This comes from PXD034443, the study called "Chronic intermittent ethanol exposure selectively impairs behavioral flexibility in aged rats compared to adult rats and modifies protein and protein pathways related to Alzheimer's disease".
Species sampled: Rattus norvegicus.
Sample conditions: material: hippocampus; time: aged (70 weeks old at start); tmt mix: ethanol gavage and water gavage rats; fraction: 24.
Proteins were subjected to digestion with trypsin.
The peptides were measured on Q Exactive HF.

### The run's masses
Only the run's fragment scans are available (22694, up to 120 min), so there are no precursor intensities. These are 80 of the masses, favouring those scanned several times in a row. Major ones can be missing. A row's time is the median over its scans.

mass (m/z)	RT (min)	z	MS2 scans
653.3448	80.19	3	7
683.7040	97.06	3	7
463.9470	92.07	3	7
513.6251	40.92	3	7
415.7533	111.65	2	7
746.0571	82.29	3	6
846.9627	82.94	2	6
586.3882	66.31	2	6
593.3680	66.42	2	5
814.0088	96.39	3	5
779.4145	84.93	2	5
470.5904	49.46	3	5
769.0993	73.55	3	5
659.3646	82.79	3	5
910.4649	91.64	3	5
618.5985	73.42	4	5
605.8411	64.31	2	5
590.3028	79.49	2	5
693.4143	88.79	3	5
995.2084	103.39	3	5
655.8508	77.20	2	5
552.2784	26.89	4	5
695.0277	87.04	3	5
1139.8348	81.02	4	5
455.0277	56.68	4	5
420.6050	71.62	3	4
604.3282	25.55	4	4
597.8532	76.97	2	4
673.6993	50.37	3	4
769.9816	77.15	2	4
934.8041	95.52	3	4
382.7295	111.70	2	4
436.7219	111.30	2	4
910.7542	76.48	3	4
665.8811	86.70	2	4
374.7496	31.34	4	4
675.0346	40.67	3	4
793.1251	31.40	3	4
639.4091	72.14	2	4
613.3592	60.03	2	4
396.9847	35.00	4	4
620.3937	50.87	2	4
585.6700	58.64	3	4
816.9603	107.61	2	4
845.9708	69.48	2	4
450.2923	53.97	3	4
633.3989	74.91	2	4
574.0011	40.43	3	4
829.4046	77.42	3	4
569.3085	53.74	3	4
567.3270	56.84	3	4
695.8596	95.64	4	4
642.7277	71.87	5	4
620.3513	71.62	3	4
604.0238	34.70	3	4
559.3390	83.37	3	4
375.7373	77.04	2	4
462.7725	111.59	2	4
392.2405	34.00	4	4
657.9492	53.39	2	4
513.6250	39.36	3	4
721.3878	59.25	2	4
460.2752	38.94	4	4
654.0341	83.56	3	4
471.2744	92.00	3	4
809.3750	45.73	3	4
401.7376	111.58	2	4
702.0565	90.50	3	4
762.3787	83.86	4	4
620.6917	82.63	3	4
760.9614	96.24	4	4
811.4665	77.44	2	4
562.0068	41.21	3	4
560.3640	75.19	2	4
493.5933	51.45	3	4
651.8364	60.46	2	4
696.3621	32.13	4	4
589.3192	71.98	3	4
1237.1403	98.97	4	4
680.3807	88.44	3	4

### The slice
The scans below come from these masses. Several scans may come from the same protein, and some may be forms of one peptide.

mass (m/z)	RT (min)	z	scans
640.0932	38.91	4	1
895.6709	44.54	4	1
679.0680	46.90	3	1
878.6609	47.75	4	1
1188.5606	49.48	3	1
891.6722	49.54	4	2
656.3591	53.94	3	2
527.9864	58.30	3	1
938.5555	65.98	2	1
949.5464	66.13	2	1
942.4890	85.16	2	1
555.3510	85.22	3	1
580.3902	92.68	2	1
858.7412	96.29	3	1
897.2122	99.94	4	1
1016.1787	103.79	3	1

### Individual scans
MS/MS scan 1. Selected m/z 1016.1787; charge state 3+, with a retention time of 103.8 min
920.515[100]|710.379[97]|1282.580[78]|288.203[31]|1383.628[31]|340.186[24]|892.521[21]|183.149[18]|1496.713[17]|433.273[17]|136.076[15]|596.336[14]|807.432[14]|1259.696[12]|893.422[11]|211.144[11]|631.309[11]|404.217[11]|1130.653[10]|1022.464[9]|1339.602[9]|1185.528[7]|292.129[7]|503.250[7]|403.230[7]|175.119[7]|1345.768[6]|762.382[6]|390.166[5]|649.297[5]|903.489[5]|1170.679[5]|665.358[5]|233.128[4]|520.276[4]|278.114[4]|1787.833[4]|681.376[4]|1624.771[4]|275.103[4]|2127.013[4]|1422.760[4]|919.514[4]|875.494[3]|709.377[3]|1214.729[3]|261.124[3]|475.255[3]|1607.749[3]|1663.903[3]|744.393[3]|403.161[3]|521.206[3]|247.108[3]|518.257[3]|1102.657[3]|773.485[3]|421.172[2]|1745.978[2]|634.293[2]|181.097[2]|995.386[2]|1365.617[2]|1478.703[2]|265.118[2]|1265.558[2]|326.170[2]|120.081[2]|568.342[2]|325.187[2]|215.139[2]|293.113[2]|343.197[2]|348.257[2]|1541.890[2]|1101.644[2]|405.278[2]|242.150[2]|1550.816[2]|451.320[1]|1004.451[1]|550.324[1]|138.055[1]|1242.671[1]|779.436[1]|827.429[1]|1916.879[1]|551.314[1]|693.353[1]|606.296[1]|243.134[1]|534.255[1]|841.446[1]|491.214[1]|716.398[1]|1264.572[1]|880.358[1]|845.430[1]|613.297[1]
Ranked matches:
1. (+304.21)-QYNPLPIEYQLTPYEMLMDDIR (0.99)
From: Spire-type actin nucleation factor 1 (Spire1, A0A0G2JZR0)
Matched peaks:
- y1, 175.119
- y2, 288.203
- y3, 403.230
- y4, 518.257
- y5, 649.297
- y6, 762.382
- y7, 893.422
- y8, 1022.464
- y9, 1185.528
- y10, 1282.580
- y11, 1383.628
- y12, 1496.713
- y13, 1624.771
- y14, 1787.833
- y15, 1916.879
- y17, 2127.013
- b1, 433.273
- b2, 596.336
- b3, 710.379
- b4, 807.432
- b5, 920.515
- b7, 1130.653
- b8, 1259.696
- b9, 1422.760
- b10, 1550.816
- b11, 1663.903
- y8-H2O, 1004.451
- y10-H2O, 1264.572
- y10-NH3, 1265.558
- y11-H2O, 1365.617
- y12-H2O, 1478.703
- y13-NH3, 1607.749
- b3-NH3, 693.353
- b5-NH3, 903.489
- b8-NH3, 1242.671
- a1, 405.278
- a2, 568.342
- a4, 779.436
- a5, 892.521
- a7, 1102.657
- internal-PL-CO, 183.149
- internal-PL, 211.144
- internal-LT, 215.139
- internal-PY-CO, 233.128
- internal-QL, 242.150
- internal-IE, 243.134
- internal-PY, 261.124
- internal-EY-CO, 265.118
- internal-EY-H2O, 275.103
- internal-YN, 278.114
- internal-YQ, 292.129
- internal-EY, 293.113
- internal-NPL, 325.187
- internal-PIE, 340.186
- internal-QLT, 343.197
- internal-PYE, 390.166
- internal-EYQ-H2O, 403.161
- internal-EYQ, 421.172
- internal-LTPY, 475.255
- internal-TPYE, 491.214
- internal-PIEY, 503.250
- internal-PYEM, 521.206
- internal-IEYQ, 534.255
- internal-PLPIE, 550.324
- internal-PIEYQ, 631.309
- internal-PYEML, 634.293
- internal-PIEYQL, 744.393
- imm. Y, 136.076

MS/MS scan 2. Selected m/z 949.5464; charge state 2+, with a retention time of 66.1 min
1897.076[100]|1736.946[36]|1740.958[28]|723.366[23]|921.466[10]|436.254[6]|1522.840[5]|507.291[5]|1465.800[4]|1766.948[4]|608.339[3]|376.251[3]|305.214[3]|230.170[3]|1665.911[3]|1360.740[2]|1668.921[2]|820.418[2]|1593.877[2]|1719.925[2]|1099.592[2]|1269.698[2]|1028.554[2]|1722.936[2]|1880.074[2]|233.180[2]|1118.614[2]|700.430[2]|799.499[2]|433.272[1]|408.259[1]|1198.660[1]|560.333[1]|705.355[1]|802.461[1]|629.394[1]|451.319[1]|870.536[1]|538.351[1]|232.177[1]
Ranked matches:
1. (+304.21)-AGPVAVAPELESK(+304.21) and a sodium ion in place of a proton (+21.982 Da), position not fixed by the fragments (0.40)
From: Amino acid transporter (Slc1a4, A6JQ21), if the peptide is right
Matched peaks:
- y1, 451.319
- y2, 538.351
- y6, 1028.554
- y7, 1099.592
- y8, 1198.660
- y9, 1269.698
- y12, 1522.840
- b1, 376.251
- b2, 433.272
- b4, 629.394
- b5, 700.430
- b6, 799.499
- b7, 870.536
- b9, 1118.614
- b11, 1360.740
- whole tag, 305.214

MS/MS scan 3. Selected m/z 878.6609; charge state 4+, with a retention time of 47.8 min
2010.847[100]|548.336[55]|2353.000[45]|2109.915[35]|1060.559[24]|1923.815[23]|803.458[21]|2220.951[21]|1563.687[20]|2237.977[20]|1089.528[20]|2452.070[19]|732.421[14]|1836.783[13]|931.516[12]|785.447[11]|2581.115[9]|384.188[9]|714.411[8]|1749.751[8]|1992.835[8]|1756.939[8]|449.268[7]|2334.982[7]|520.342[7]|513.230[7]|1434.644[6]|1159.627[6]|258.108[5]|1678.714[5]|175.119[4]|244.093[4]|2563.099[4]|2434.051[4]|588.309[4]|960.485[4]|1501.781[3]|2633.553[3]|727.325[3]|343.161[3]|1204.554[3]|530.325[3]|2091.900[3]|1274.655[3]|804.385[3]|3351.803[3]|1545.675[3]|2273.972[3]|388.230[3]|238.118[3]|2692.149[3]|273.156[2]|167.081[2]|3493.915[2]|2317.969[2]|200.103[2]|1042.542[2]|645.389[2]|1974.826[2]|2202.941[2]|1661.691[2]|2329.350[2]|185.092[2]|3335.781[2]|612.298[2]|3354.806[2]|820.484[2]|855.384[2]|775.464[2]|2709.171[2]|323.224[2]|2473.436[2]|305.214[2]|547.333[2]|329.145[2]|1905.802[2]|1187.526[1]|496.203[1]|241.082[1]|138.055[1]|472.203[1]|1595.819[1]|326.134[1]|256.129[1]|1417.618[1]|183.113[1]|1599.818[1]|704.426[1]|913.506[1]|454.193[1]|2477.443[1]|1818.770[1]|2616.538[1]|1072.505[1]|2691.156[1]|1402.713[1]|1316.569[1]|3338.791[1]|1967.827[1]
Ranked matches:
1. (+304.21)-GSVPSAQEVDQVSSSADETEDERSEAENVR (0.99)
From: BTB/POZ domain-containing protein 8 (Btbd8, D4A0X3)
Matched peaks:
- y1, 175.119
- y3, 388.230
- y5, 588.309
- y7, 804.385
- y8, 960.485
- y9, 1089.528
- y10, 1204.554
- y12, 1434.644
- y13, 1563.687
- y14, 1678.714
- y15, 1749.751
- y16, 1836.783
- y17, 1923.815
- y18, 2010.847
- y19, 2109.915
- y20, 2237.977
- y21, 2353.000
- y22, 2452.070
- y23, 2581.115
- y24, 2709.171
- b2, 449.268
- b3, 548.336
- b4, 645.389
- b5, 732.421
- b6, 803.458
- b7, 931.516
- b8, 1060.559
- b9, 1159.627
- b10, 1274.655
- b11, 1402.713
- b12, 1501.781
- y9-NH3, 1072.505
- y10-NH3, 1187.526
- y11-NH3, 1316.569
- y12-NH3, 1417.618
- y13-H2O, 1545.675
- y14-NH3, 1661.691
- y16-H2O, 1818.770
- y17-H2O, 1905.802
- y18-H2O, 1992.835
- y19-H2O, 2091.900
- y20-NH3, 2220.951
- y21-H2O, 2334.982
- y22-H2O, 2434.051
- y23-H2O, 2563.099
- y24-H2O, 2691.156
- y24-NH3, 2692.149
- b3-H2O, 530.325
- b5-H2O, 714.411
- b6-H2O, 785.447
- b7-H2O, 913.506
- b8-H2O, 1042.542
- a3, 520.342
- a5, 704.426
- a6, 775.464
- internal-PS-H2O, 167.081
- internal-PS, 185.092
- internal-AQ, 200.103
- internal-PSA-H2O, 238.118
- internal-DQ, 244.093
- internal-PSA, 256.129
- internal-QE, 258.108
- internal-AQE, 329.145
- internal-VDQ, 343.161
- internal-PSAQ, 384.188
- internal-QEVD, 472.203
- internal-PSAQE, 513.230
- internal-PSAQEV, 612.298
- whole tag, 305.214

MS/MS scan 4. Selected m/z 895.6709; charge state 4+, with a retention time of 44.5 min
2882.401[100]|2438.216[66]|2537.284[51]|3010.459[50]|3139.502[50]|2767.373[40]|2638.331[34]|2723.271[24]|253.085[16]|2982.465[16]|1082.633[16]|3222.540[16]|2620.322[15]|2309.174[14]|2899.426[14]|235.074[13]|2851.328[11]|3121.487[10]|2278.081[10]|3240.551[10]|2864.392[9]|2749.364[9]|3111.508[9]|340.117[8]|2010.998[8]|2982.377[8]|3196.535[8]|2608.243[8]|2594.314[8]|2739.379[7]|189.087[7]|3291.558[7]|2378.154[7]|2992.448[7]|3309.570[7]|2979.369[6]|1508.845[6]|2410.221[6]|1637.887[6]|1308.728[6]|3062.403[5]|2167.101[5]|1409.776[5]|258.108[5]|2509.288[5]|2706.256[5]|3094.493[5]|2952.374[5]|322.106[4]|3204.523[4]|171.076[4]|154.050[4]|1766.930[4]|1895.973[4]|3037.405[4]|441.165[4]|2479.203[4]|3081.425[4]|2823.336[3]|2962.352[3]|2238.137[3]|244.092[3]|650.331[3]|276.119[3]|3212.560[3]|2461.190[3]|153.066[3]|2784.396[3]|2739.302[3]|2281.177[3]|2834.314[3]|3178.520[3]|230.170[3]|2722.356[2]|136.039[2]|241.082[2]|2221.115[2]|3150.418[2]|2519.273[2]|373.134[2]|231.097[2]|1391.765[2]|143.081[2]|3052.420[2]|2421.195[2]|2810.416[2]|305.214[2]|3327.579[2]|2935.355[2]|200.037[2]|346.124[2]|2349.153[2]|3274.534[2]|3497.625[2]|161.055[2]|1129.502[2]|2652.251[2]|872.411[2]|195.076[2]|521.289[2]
Ranked matches:
1. (+304.21)-SEEK(+304.21)PETVEEEDRAAEVTEDQETSM(+15.99)S (0.99)
From: Caytaxin (Atcay, Q1M168)
Matched peaks:
- y2, 253.085
- y3, 340.117
- y4, 441.165
- b2, 521.289
- b3, 650.331
- b4, 1082.633
- b6, 1308.728
- b7, 1409.776
- b8, 1508.845
- b9, 1637.887
- b10, 1766.930
- b11, 1895.973
- b12, 2010.998
- b13, 2167.101
- b14, 2238.137
- b15, 2309.174
- b16, 2438.216
- b17, 2537.284
- b18, 2638.331
- b19, 2767.373
- b20, 2882.401
- b21, 3010.459
- b22, 3139.502
- b23, 3240.551
- b24, 3327.579
- y2-CH4SO, 189.087
- y2-H2O, 235.074
- y3-CH4SO, 276.119
- y3-H2O, 322.106
- b7-H2O, 1391.765
- b14-NH3, 2221.115
- b16-NH3, 2421.195
- b17-H2O, 2519.273
- b18-H2O, 2620.322
- b19-H2O, 2749.364
- b20-H2O, 2864.392
- b21-H2O, 2992.448
- b22-H2O, 3121.487
- b23-H2O, 3222.540
- b24-H2O, 3309.570
- a15, 2281.177
- a16, 2410.221
- a17, 2509.288
- a19, 2739.379
- a21, 2982.465
- a22, 3111.508
- a23, 3212.560
- internal-AA, 143.081
- internal-ET, 231.097
- internal-DQ, 244.092
- internal-QE, 258.108
- internal-TED, 346.124
- internal-EDQ, 373.134
- whole tag, 305.214

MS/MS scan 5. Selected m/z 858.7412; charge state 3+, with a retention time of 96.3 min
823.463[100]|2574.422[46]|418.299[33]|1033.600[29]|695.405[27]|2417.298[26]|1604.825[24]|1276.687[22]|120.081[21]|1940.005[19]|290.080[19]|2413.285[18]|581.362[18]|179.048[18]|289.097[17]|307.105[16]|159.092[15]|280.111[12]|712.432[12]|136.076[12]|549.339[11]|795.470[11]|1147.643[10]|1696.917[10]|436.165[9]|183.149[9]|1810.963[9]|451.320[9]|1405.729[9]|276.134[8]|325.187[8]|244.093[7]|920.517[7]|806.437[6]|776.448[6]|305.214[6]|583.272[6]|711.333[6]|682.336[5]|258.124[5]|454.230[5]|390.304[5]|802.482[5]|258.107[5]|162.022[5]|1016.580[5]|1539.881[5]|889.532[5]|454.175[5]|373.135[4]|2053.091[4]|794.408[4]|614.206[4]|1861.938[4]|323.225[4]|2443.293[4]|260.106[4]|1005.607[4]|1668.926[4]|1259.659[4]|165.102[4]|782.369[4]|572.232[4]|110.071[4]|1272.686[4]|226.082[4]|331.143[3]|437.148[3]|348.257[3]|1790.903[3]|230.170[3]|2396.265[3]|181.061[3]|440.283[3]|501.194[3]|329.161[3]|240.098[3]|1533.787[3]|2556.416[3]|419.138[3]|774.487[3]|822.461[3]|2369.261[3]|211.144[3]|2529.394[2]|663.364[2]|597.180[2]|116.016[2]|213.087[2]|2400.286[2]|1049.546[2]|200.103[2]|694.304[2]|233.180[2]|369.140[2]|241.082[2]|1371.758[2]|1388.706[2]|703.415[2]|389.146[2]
Ranked matches:
1. (+304.21)-LYNQPINEEQAWAVC(+57.02)FQC(+57.02) (0.99)
From: Spire-type actin nucleation factor 1 (Spire1, A0A0G2JZR0)
Matched peaks:
- y1, 179.048
- y2, 307.105
- y3, 454.175
- y4, 614.206
- b1, 418.299
- b2, 581.362
- b3, 695.405
- b4, 823.463
- b5, 920.517
- b6, 1033.600
- b7, 1147.643
- b8, 1276.687
- b9, 1405.729
- b10, 1533.787
- b11, 1604.825
- b12, 1790.903
- b13, 1861.938
- y2-H2O, 289.097
- y2-NH3, 290.080
- y3-H2O, 436.165
- y3-NH3, 437.148
- y4-NH3, 597.180
- b4-NH3, 806.437
- b6-NH3, 1016.580
- b8-NH3, 1259.659
- b9-NH3, 1388.706
- a1, 390.304
- a4, 795.470
- a6, 1005.607
- internal-PI-CO, 183.149
- internal-QA, 200.103
- internal-PI, 211.144
- internal-NE-H2O, 226.082
- internal-EQ-H2O, 240.098
- internal-NE, 244.093
- internal-EQ, 258.107
- internal-AW, 258.124
- internal-VC(+57.02), 260.106
- internal-FQ, 276.134
- internal-PIN, 325.187
- internal-AWA, 329.161
- internal-AVC(+57.02), 331.143
- internal-NEE, 373.135
- internal-PINE, 454.230
- internal-NEEQ, 501.194
- internal-PINEE, 583.272
- internal-PINEEQ, 711.333
- imm. F, 120.081
- imm. Y, 136.076
- imm. W, 159.092
- whole tag, 305.214

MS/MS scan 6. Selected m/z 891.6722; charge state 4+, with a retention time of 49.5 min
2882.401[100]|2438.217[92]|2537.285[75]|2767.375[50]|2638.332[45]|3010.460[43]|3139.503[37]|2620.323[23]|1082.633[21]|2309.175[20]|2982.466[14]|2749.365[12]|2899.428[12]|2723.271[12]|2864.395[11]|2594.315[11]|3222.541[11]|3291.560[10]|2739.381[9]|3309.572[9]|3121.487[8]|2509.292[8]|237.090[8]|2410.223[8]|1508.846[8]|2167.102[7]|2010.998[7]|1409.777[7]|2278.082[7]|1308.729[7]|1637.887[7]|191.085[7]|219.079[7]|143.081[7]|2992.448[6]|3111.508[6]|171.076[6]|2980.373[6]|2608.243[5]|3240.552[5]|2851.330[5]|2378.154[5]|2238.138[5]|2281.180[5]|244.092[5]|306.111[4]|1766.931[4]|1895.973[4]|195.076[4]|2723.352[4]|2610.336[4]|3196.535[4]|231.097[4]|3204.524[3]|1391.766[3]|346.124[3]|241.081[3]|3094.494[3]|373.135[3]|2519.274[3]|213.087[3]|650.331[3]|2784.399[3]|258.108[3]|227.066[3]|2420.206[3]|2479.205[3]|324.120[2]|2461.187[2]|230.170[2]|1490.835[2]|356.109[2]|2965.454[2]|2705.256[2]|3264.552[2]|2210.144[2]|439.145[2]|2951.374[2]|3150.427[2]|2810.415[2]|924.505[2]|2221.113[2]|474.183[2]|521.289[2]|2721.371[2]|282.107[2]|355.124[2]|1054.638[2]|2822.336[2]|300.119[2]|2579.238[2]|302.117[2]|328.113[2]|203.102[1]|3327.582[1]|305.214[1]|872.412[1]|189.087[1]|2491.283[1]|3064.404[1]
Against scan 4, the neutral mass is about 15.99 Da lighter. Recurring here: that scan's b17, b18, b19, b20, b21, b22, b23 and b24. Shifted by that mass: scan 4's y2 to 237.090, y3 to 324.120.
Ranked matches:
1. (+304.21)-SEEK(+304.21)PETVEEEDRAAEVTEDQETSMS (0.99)
From: Caytaxin (Atcay, Q1M168)
Matched peaks:
- y2, 237.090
- y3, 324.120
- b2, 521.289
- b3, 650.331
- b4, 1082.633
- b6, 1308.729
- b7, 1409.777
- b8, 1508.846
- b9, 1637.887
- b10, 1766.931
- b11, 1895.973
- b12, 2010.998
- b13, 2167.102
- b14, 2238.138
- b15, 2309.175
- b16, 2438.217
- b17, 2537.285
- b18, 2638.332
- b19, 2767.375
- b20, 2882.401
- b21, 3010.460
- b22, 3139.503
- b23, 3240.552
- b24, 3327.582
- y2-H2O, 219.079
- y3-H2O, 306.111
- b7-H2O, 1391.766
- b8-H2O, 1490.835
- b14-NH3, 2221.113
- b16-H2O, 2420.206
- b17-H2O, 2519.274
- b18-H2O, 2620.323
- b19-H2O, 2749.365
- b20-H2O, 2864.395
- b21-H2O, 2992.448
- b22-H2O, 3121.487
- b23-H2O, 3222.541
- b24-H2O, 3309.572
- a4, 1054.638
- a14, 2210.144
- a15, 2281.180
- a16, 2410.223
- a17, 2509.292
- a18, 2610.336
- a19, 2739.381
- a21, 2982.466
- a22, 3111.508
- internal-AA, 143.081
- internal-TS-H2O, 171.076
- internal-TS, 189.087
- internal-ET-CO, 203.102
- internal-ET-H2O, 213.087
- internal-ET, 231.097
- internal-DQ, 244.092
- internal-QE, 258.108
- internal-TED-H2O, 328.113
- internal-TED, 346.124
- internal-EDQ-H2O, 355.124
- internal-EDQ, 373.135
- internal-TEDQ, 474.183
- whole tag, 305.214

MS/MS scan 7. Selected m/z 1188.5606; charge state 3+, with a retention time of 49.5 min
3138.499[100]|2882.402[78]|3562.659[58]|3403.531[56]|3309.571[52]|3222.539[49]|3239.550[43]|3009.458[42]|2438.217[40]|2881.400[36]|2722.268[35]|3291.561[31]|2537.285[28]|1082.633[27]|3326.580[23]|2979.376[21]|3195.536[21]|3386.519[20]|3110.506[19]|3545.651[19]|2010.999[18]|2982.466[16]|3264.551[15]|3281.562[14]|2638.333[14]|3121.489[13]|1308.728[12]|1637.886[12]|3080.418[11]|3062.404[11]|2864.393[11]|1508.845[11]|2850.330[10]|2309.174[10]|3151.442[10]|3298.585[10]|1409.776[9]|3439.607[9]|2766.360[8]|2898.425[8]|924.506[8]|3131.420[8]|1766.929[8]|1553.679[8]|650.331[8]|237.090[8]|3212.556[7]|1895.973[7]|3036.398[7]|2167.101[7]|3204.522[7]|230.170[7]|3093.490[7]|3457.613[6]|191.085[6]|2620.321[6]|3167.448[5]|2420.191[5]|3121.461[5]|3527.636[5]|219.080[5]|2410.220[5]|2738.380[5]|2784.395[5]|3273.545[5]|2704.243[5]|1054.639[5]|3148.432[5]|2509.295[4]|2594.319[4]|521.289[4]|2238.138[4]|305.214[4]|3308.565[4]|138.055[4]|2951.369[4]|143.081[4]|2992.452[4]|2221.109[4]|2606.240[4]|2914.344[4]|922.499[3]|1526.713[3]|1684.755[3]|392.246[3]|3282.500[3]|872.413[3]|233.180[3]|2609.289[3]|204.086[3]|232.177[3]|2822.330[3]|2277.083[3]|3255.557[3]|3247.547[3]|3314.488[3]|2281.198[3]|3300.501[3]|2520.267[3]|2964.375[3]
The same neutral mass as scan 6, at another charge and at about the same time. Shared peaks include that scan's b13, b14, b15, b16, b17, b18, b20 and y2.
Ranked matches:
1. (+304.21)-SEEK(+304.21)PETVEEEDRAAEVTEDQETSMS (0.99)
From: Caytaxin (Atcay, Q1M168)
Matched peaks:
- y2, 237.090
- y14, 1553.679
- y23, 2914.344
- b1, 392.246
- b2, 521.289
- b3, 650.331
- b4, 1082.633
- b6, 1308.728
- b7, 1409.776
- b8, 1508.845
- b9, 1637.886
- b10, 1766.929
- b11, 1895.973
- b12, 2010.999
- b13, 2167.101
- b14, 2238.138
- b15, 2309.174
- b16, 2438.217
- b17, 2537.285
- b18, 2638.333
- b20, 2882.402
- y2-H2O, 219.080
- b14-NH3, 2221.109
- b16-H2O, 2420.191
- b17-NH3, 2520.267
- b18-H2O, 2620.321
- b20-H2O, 2864.393
- b21-H2O, 2992.452
- b22-H2O, 3121.489
- b23-H2O, 3222.539
- b24-H2O, 3309.571
- a4, 1054.639
- a16, 2410.220
- a17, 2509.295
- whole tag, 305.214

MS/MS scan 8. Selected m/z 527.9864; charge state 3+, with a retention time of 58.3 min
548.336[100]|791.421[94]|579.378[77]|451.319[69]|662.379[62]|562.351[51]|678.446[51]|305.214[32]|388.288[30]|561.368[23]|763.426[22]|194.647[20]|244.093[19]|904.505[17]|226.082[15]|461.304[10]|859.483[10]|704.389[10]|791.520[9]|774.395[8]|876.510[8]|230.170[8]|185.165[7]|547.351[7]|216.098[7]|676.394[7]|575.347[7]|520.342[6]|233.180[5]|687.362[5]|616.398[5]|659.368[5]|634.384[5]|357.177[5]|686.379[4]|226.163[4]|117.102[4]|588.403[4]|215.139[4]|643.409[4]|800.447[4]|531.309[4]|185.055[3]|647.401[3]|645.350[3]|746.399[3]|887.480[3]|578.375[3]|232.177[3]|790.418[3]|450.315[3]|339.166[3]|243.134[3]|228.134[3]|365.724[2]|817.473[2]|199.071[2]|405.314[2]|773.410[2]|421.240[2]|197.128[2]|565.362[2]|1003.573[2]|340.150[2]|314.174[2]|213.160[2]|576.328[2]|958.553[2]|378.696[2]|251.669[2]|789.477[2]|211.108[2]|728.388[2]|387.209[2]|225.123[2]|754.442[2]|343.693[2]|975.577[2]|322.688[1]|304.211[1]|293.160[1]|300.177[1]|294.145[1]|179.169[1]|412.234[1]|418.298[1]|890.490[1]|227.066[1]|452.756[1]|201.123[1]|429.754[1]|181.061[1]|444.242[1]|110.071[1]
Ranked matches:
1. DK(+304.21)NELVQK(+304.21) (0.99)
From: 14-3-3 protein zeta/delta (Ywhaz, P63102)
Matched peaks:
- y1, 451.319
- y1^2, 226.163
- y2, 579.378
- y3, 678.446
- b2, 548.336
- b3, 662.379
- b4, 791.421
- b5, 904.505
- b5^2, 452.756
- b6, 1003.573
- y2-H2O, 561.368
- y2-NH3, 562.351
- b2-NH3, 531.309
- b3-NH3, 645.350
- b3-H2O^2, 322.688
- b4-H2O, 773.410
- b4-NH3, 774.395
- b4-H2O^2, 387.209
- b5-NH3, 887.480
- b5-NH3^2, 444.242
- a2, 520.342
- a3, 634.384
- a4, 763.426
- a5, 876.510
- a6, 975.577
- internal-LV-CO, 185.165
- internal-LV, 213.160
- internal-EL-CO, 215.139
- internal-NE-CO, 216.098
- internal-EL-H2O, 225.123
- internal-NE-H2O, 226.082
- internal-VQ, 228.134
- internal-EL, 243.134
- internal-NE, 244.093
- internal-NEL-H2O, 339.166
- internal-NEL, 357.177
- internal-K(+304.21)N, 547.351
- internal-K(+304.21)NE, 676.394
- internal-K(+304.21)NEL, 789.477
- whole tag, 305.214

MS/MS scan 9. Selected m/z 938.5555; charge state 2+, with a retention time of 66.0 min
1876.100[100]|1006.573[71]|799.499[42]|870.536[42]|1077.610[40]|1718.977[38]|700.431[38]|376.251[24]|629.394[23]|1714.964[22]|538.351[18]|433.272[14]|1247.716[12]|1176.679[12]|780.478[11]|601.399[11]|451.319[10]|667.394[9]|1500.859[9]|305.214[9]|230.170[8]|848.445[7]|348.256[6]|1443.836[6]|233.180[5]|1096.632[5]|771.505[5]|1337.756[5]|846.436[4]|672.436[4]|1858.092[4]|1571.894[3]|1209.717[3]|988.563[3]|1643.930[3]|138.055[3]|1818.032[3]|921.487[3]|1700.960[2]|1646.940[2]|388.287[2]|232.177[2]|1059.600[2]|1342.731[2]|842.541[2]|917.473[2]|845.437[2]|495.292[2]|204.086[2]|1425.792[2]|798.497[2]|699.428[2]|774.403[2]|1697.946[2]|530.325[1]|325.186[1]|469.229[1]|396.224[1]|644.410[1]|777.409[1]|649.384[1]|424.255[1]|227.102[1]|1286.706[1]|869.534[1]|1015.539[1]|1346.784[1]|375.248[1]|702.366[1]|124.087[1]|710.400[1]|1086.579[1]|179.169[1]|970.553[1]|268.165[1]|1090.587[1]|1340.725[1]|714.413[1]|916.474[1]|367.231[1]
Ranked matches:
1. (+304.21)-AGPVAVAPELESK(+304.21) (0.99)
From: Amino acid transporter (Slc1a4, A6JQ21)
Matched peaks:
- y1, 451.319
- y2, 538.351
- y3, 667.394
- y4, 780.478
- y6, 1006.573
- y7, 1077.610
- y8, 1176.679
- y9, 1247.716
- y10, 1346.784
- y11, 1443.836
- y12, 1500.859
- b1, 376.251
- b2, 433.272
- b3, 530.325
- b4, 629.394
- b5, 700.431
- b6, 799.499
- b7, 870.536
- b9, 1096.632
- b10, 1209.717
- b12, 1425.792
- y3-H2O, 649.384
- y6-H2O, 988.563
- y7-H2O, 1059.600
- a1, 348.256
- a4, 601.399
- a5, 672.436
- a6, 771.505
- a7, 842.541
- parent, 1876.100
- internal-PE, 227.102
- internal-PVA, 268.165
- internal-GPVA, 325.186
- internal-PVAV, 367.231
- internal-PELE, 469.229
- whole tag, 305.214

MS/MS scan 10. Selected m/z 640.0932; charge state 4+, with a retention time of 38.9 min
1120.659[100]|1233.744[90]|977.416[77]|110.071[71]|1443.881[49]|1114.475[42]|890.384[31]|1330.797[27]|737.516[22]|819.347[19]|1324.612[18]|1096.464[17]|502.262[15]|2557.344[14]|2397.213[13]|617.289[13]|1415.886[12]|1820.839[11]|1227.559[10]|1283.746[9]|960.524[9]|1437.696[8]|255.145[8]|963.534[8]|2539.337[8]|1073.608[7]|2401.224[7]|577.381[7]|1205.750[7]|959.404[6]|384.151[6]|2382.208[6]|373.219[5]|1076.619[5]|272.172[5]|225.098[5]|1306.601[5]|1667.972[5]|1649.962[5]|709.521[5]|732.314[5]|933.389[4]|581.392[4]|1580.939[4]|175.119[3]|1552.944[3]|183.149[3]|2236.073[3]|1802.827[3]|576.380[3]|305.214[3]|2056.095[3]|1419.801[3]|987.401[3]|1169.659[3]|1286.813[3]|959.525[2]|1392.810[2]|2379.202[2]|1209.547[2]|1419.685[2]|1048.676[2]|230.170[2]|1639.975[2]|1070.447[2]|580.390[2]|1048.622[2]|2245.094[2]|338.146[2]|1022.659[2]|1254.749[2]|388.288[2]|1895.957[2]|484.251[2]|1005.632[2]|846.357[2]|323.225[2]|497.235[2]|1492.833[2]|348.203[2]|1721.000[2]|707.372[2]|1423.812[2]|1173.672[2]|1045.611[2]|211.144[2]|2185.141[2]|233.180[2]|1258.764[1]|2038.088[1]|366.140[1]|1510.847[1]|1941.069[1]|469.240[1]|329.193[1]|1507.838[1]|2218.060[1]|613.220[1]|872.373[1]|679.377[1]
Ranked matches:
1. (+304.21)-K(+304.21)PGGGDLPLHSASDDETPR (0.99)
From: BTB/POZ domain-containing protein 8 (Btbd8, D4A0X3)
Matched peaks:
- y1, 175.119
- y2, 272.172
- y3, 373.219
- y4, 502.262
- y5, 617.289
- y6, 732.314
- y7, 819.347
- y8, 890.384
- y9, 977.416
- y10, 1114.475
- y11, 1227.559
- y12, 1324.612
- y13, 1437.696
- y18, 1820.839
- b1, 737.516
- b5, 1005.632
- b6, 1120.659
- b7, 1233.744
- b8, 1330.797
- b9, 1443.881
- b10, 1580.939
- b11, 1667.972
- b14, 1941.069
- b15, 2056.095
- b16, 2185.141
- y2-NH3, 255.145
- y4-H2O, 484.251
- y8-H2O, 872.373
- y9-H2O, 959.404
- y10-H2O, 1096.464
- y11-H2O, 1209.547
- y12-H2O, 1306.601
- y13-H2O, 1419.685
- y18-H2O, 1802.827
- b11-H2O, 1649.962
- b12-H2O, 1721.000
- b15-H2O, 2038.088
- a1, 709.521
- a7, 1205.750
- a9, 1415.886
- a10, 1552.944
- a11, 1639.975
- parent, 2557.344
- internal-LP-CO, 183.149
- internal-LP, 211.144
- internal-HS, 225.098
- internal-PLH, 348.203
- internal-PGGGD, 384.151
- internal-PGGGDL, 497.235
- imm. H, 110.071
- whole tag, 305.214

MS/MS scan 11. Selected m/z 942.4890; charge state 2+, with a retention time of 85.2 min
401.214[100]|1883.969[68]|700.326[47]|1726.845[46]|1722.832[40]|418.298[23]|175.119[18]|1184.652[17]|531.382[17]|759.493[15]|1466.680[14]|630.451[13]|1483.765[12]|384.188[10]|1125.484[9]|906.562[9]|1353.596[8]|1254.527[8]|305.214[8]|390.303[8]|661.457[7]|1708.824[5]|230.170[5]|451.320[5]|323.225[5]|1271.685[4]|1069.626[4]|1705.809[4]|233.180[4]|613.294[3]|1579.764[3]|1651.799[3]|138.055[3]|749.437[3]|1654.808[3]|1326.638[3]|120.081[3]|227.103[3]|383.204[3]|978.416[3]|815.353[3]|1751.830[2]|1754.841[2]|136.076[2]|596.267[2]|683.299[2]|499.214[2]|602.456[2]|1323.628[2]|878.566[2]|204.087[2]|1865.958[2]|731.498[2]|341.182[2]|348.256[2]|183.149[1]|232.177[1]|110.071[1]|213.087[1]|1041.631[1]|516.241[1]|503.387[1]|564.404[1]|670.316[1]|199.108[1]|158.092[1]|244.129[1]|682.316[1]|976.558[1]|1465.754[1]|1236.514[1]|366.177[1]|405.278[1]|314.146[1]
Ranked matches:
1. (+304.21)-LLVEFYDSPDPER (0.99)
From: 1-acylglycerol-3-phosphate O-acyltransferase 5 (Agpat5, A0ABK0M2Y8)
Matched peaks:
- y1, 175.119
- y3, 401.214
- y4, 516.241
- y5, 613.294
- y6, 700.326
- y7, 815.353
- y8, 978.416
- y9, 1125.484
- y10, 1254.527
- y11, 1353.596
- y12, 1466.680
- b1, 418.298
- b2, 531.382
- b3, 630.451
- b4, 759.493
- b5, 906.562
- b6, 1069.626
- b7, 1184.652
- b8, 1271.685
- b10, 1483.765
- y1-NH3, 158.092
- y3-H2O, 383.204
- y3-NH3, 384.188
- y4-NH3, 499.214
- y5-NH3, 596.267
- y6-H2O, 682.316
- y6-NH3, 683.299
- y10-H2O, 1236.514
- b10-H2O, 1465.754
- a1, 390.303
- a2, 503.387
- a3, 602.456
- a4, 731.498
- a5, 878.566
- a6, 1041.631
- parent, 1883.969
- internal-PE-CO, 199.108
- internal-PD, 213.087
- internal-PE, 227.103
- imm. F, 120.081
- imm. Y, 136.076
- whole tag, 305.214

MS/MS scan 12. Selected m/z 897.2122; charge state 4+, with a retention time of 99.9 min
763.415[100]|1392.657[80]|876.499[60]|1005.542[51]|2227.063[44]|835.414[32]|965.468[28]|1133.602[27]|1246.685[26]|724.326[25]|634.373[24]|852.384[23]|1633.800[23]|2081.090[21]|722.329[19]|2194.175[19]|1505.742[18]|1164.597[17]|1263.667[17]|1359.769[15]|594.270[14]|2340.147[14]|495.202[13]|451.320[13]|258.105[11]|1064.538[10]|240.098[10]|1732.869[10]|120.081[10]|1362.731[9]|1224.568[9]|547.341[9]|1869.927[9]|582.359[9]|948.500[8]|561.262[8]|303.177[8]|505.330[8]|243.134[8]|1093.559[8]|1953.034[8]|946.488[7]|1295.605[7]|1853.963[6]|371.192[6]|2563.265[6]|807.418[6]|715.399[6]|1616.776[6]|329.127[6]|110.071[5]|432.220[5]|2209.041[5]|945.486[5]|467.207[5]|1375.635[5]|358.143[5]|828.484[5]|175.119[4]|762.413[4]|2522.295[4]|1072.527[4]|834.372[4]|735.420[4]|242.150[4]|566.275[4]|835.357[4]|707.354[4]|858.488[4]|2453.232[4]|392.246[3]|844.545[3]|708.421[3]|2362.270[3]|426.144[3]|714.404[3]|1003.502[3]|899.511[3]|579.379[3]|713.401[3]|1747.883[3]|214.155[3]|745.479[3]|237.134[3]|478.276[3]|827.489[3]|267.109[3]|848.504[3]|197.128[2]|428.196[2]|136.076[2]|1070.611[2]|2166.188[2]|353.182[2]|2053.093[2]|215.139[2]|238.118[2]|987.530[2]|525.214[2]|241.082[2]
Ranked matches:
1. (+304.21)-SLEELEQLIPMEHVQLPAC(+57.02)VLQYEEQR (0.99)
From: Caytaxin (Atcay, Q1M168)
Matched peaks:
- y1, 175.119
- y2, 303.177
- y3, 432.220
- y4, 561.262
- y5, 724.326
- y6, 852.384
- y7, 965.468
- y8, 1064.538
- y9, 1224.568
- y10, 1295.605
- y11, 1392.657
- y12, 1505.742
- y13, 1633.800
- y14, 1732.869
- y15, 1869.927
- y18, 2227.063
- y19, 2340.147
- y20, 2453.232
- b1, 392.246
- b2, 505.330
- b3, 634.373
- b4, 763.415
- b5, 876.499
- b6, 1005.542
- b7, 1133.602
- b8, 1246.685
- b9, 1359.769
- b13, 1853.963
- b14, 1953.034
- b15, 2081.090
- b16, 2194.175
- b18, 2362.270
- b19, 2522.295
- y6-H2O, 834.372
- y6-NH3, 835.357
- y11-NH3, 1375.635
- y13-NH3, 1616.776
- y18-H2O, 2209.041
- y21-H2O, 2563.265
- b5-H2O, 858.488
- b6-H2O, 987.530
- a4, 735.420
- a5, 848.504
- a15, 2053.093
- a16, 2166.188
- internal-QL-CO, 214.155
- internal-LE-CO, 215.139
- internal-HV, 237.134
- internal-QL, 242.150
- internal-LE, 243.134
- internal-EH, 267.109
- internal-PAC(+57.02), 329.127
- internal-LEQ-H2O, 353.182
- internal-PME, 358.143
- internal-LEQ, 371.192
- internal-PAC(+57.02)V, 428.196
- internal-HVQL, 478.276
- internal-PMEH, 495.202
- internal-PMEHV, 594.270
- internal-PMEHVQ, 722.329
- imm. H, 110.071
- imm. Y, 136.076

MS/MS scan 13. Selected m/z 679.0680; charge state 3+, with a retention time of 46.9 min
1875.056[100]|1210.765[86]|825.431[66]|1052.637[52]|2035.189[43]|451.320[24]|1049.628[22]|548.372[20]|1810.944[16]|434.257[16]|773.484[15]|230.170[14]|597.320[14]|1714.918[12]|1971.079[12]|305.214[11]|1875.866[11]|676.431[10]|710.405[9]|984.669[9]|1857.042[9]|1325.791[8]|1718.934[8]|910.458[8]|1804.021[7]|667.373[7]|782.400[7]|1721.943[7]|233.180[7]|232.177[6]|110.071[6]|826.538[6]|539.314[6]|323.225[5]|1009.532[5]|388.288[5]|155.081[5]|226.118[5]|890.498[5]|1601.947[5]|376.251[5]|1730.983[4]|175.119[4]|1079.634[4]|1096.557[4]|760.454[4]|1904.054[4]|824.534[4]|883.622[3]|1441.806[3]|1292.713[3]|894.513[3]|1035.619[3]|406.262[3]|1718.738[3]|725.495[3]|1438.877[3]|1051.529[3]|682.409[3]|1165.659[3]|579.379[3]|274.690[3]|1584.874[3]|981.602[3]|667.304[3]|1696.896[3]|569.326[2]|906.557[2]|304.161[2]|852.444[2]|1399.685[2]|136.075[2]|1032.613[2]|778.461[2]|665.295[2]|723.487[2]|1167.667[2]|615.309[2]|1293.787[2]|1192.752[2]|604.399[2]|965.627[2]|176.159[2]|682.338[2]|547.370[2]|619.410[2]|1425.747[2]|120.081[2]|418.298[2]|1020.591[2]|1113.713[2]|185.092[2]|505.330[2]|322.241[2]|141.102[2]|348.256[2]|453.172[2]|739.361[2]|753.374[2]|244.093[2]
Ranked matches:
1. (+304.21)-EYIDPETK(+304.21)K(+304.21) (0.99)
From: Casein kinase I isoform gamma-1 (Csnk1g1, Q62761) (or a close relative)
Matched peaks:
- y1, 451.320
- y2, 883.622
- y3, 984.669
- y4, 1113.713
- y5, 1210.765
- y6, 1325.791
- y7, 1438.877
- y8, 1601.947
- b1, 434.257
- b2, 597.320
- b3, 710.405
- b4, 825.431
- b6, 1051.529
- b8, 1584.874
- y5-H2O, 1192.752
- a1, 406.262
- a2, 569.326
- a3, 682.409
- parent, 2035.189
- internal-PETK(+304.21), 760.454
- imm. Y, 136.075
- whole tag, 305.214
Probable second peptide in the scan: (+304.21)-AYQDQVSPAPGAPK(+304.21) (3+), giving b2 539.314, y2 548.372, y3 619.410, b3 667.373, y4 676.431, y5 773.484, b4 782.400, b5 910.458, b6 1009.532, b7 1096.557

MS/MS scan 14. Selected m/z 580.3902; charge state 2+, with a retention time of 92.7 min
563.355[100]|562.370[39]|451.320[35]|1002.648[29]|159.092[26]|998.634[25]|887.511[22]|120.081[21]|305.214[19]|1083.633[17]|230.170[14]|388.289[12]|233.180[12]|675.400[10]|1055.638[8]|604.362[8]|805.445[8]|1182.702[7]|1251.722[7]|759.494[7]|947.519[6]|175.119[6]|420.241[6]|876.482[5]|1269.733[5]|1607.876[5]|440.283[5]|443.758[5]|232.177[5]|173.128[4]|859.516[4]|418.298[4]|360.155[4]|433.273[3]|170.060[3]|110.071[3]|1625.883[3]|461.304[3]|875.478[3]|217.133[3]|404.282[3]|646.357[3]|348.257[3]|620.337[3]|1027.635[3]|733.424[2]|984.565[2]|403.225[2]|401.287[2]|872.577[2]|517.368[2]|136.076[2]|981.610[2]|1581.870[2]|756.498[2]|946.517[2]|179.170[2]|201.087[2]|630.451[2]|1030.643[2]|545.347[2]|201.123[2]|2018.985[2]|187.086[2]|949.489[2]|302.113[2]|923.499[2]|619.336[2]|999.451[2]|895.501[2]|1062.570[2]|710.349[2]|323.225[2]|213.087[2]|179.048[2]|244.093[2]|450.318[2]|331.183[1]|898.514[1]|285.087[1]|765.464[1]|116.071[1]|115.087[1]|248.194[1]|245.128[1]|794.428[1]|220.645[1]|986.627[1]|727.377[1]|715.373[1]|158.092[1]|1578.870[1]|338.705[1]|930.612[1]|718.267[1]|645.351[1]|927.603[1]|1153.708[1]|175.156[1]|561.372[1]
Ranked matches:
1. (+304.21)-VLLELLR (0.45)
2. (+304.21)-VLLEILR (0.45)
The sequence fits with Ile and with Leu.
From: Histone acetyltransferase KAT8 (Kat8, Q5XI06)
Matched peaks, taking the likeliest candidate:
- y1, 175.119
- y3, 401.287
- y6, 756.498
- b1, 404.282
- b2, 517.368
- b3, 630.451
- b4, 759.494
- b5, 872.577
- y1-NH3, 158.092
- whole tag, 305.214

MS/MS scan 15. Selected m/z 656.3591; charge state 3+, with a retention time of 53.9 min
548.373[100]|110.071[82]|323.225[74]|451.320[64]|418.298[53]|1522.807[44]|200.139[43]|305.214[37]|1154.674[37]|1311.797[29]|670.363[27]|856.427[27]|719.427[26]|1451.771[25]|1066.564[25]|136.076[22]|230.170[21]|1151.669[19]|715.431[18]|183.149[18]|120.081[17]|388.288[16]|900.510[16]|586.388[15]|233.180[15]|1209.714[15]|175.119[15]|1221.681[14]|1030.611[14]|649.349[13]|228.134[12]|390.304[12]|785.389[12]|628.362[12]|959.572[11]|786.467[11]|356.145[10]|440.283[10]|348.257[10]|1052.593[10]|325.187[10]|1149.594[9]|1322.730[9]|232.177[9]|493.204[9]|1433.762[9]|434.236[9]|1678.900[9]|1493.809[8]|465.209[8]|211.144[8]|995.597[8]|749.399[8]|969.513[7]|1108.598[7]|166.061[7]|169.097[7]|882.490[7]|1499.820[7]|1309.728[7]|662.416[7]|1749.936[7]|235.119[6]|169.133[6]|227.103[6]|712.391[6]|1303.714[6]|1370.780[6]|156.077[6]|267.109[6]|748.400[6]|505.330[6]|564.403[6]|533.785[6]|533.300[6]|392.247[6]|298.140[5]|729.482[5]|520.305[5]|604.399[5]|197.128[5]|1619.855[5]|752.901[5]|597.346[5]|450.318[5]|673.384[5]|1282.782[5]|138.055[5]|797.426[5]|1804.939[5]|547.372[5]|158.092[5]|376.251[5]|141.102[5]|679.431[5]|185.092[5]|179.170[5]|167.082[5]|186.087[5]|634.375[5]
Ranked matches: no confident match

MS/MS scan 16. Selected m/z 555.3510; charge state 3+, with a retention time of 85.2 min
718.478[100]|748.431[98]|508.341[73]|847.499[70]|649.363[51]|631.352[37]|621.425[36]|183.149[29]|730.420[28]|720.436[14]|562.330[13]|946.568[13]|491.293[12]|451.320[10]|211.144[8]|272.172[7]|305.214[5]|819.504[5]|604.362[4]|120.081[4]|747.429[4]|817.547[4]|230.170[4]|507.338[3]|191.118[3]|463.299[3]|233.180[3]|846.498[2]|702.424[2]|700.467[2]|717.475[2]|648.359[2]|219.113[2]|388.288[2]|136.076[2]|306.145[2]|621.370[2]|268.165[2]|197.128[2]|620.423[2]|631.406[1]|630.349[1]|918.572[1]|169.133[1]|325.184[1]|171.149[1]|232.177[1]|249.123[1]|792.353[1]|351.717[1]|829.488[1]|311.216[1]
Ranked matches:
1. (+304.21)-WASVVVPLGK(+304.21) (0.99)
From: MHC class Ia protein (RT1.Al, O19446) (or a close relative)
Matched peaks:
- y1, 451.320
- y2, 508.341
- y3, 621.425
- y3^2, 311.216
- y4, 718.478
- y5, 817.547
- b1, 491.293
- b2, 562.330
- b3, 649.363
- b4, 748.431
- b5, 847.499
- b6, 946.568
- y4-H2O, 700.467
- b3-H2O, 631.352
- b4-H2O, 730.420
- b5-H2O, 829.488
- a1, 463.299
- a3, 621.370
- a4, 720.436
- a5, 819.504
- a6, 918.572
- internal-VP-CO, 169.133
- internal-PL-CO, 183.149
- internal-VP, 197.128
- internal-PL, 211.144
- internal-PLG, 268.165
- whole tag, 305.214

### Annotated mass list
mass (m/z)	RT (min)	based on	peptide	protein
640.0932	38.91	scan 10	(+304.21)-K(+304.21)PGGGDLPLHSASDDETPR	Btbd8
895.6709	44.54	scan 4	(+304.21)-SEEK(+304.21)PETVEEEDRAAEVTEDQETSM(+15.99)S	Atcay
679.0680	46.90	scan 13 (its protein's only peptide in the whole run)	(+304.21)-EYIDPETK(+304.21)K(+304.21)	Csnk1g1 (or a close relative) (rests on one peptide)
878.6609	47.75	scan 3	(+304.21)-GSVPSAQEVDQVSSSADETEDERSEAENVR	Btbd8
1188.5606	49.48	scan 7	(+304.21)-SEEK(+304.21)PETVEEEDRAAEVTEDQETSMS	Atcay
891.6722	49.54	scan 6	(+304.21)-SEEK(+304.21)PETVEEEDRAAEVTEDQETSMS	Atcay
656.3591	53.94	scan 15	not assigned	-
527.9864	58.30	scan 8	DK(+304.21)NELVQK(+304.21)	Ywhaz
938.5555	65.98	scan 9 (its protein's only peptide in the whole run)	(+304.21)-AGPVAVAPELESK(+304.21)	Slc1a4 (rests on one peptide)
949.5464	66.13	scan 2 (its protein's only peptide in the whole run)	(+304.21)-AGPVAVAPELESK(+304.21) with a sodium ion in place of a proton (+21.982 Da) (unlocalised) (only a guess)	Slc1a4, if the peptide is right (rests on one peptide)
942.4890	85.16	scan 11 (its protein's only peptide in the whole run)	(+304.21)-LLVEFYDSPDPER	Agpat5 (rests on one peptide)
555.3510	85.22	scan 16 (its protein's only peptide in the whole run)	(+304.21)-WASVVVPLGK(+304.21)	RT1.Al (or a close relative) (rests on one peptide)
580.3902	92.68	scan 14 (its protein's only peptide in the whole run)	(+304.21)-VLLELLR (I or L uncertain)	Kat8 (rests on one peptide)
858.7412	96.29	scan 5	(+304.21)-LYNQPINEEQAWAVC(+57.02)FQC(+57.02)	Spire1
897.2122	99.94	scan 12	(+304.21)-SLEELEQLIPMEHVQLPAC(+57.02)VLQYEEQR	Atcay
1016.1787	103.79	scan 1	(+304.21)-QYNPLPIEYQLTPYEMLMDDIR	Spire1

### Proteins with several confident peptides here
- Scans 1 and 5: 2 peptides of Spire-type actin nucleation factor 1 (Spire1, A0A0G2JZR0). These scans cover residues 32-49 and 277-298 of its 798 residues.
- Scans 3 and 10: 2 peptides of BTB/POZ domain-containing protein 8 (Btbd8, D4A0X3). These scans cover residues 1283-1301 and 1324-1353 of its 1749 residues.
- Scans 4, 6, 7 and 12: 2 peptides of Caytaxin (Atcay, Q1M168). These scans cover residues 301-327 and 347-372 of its 372 residues.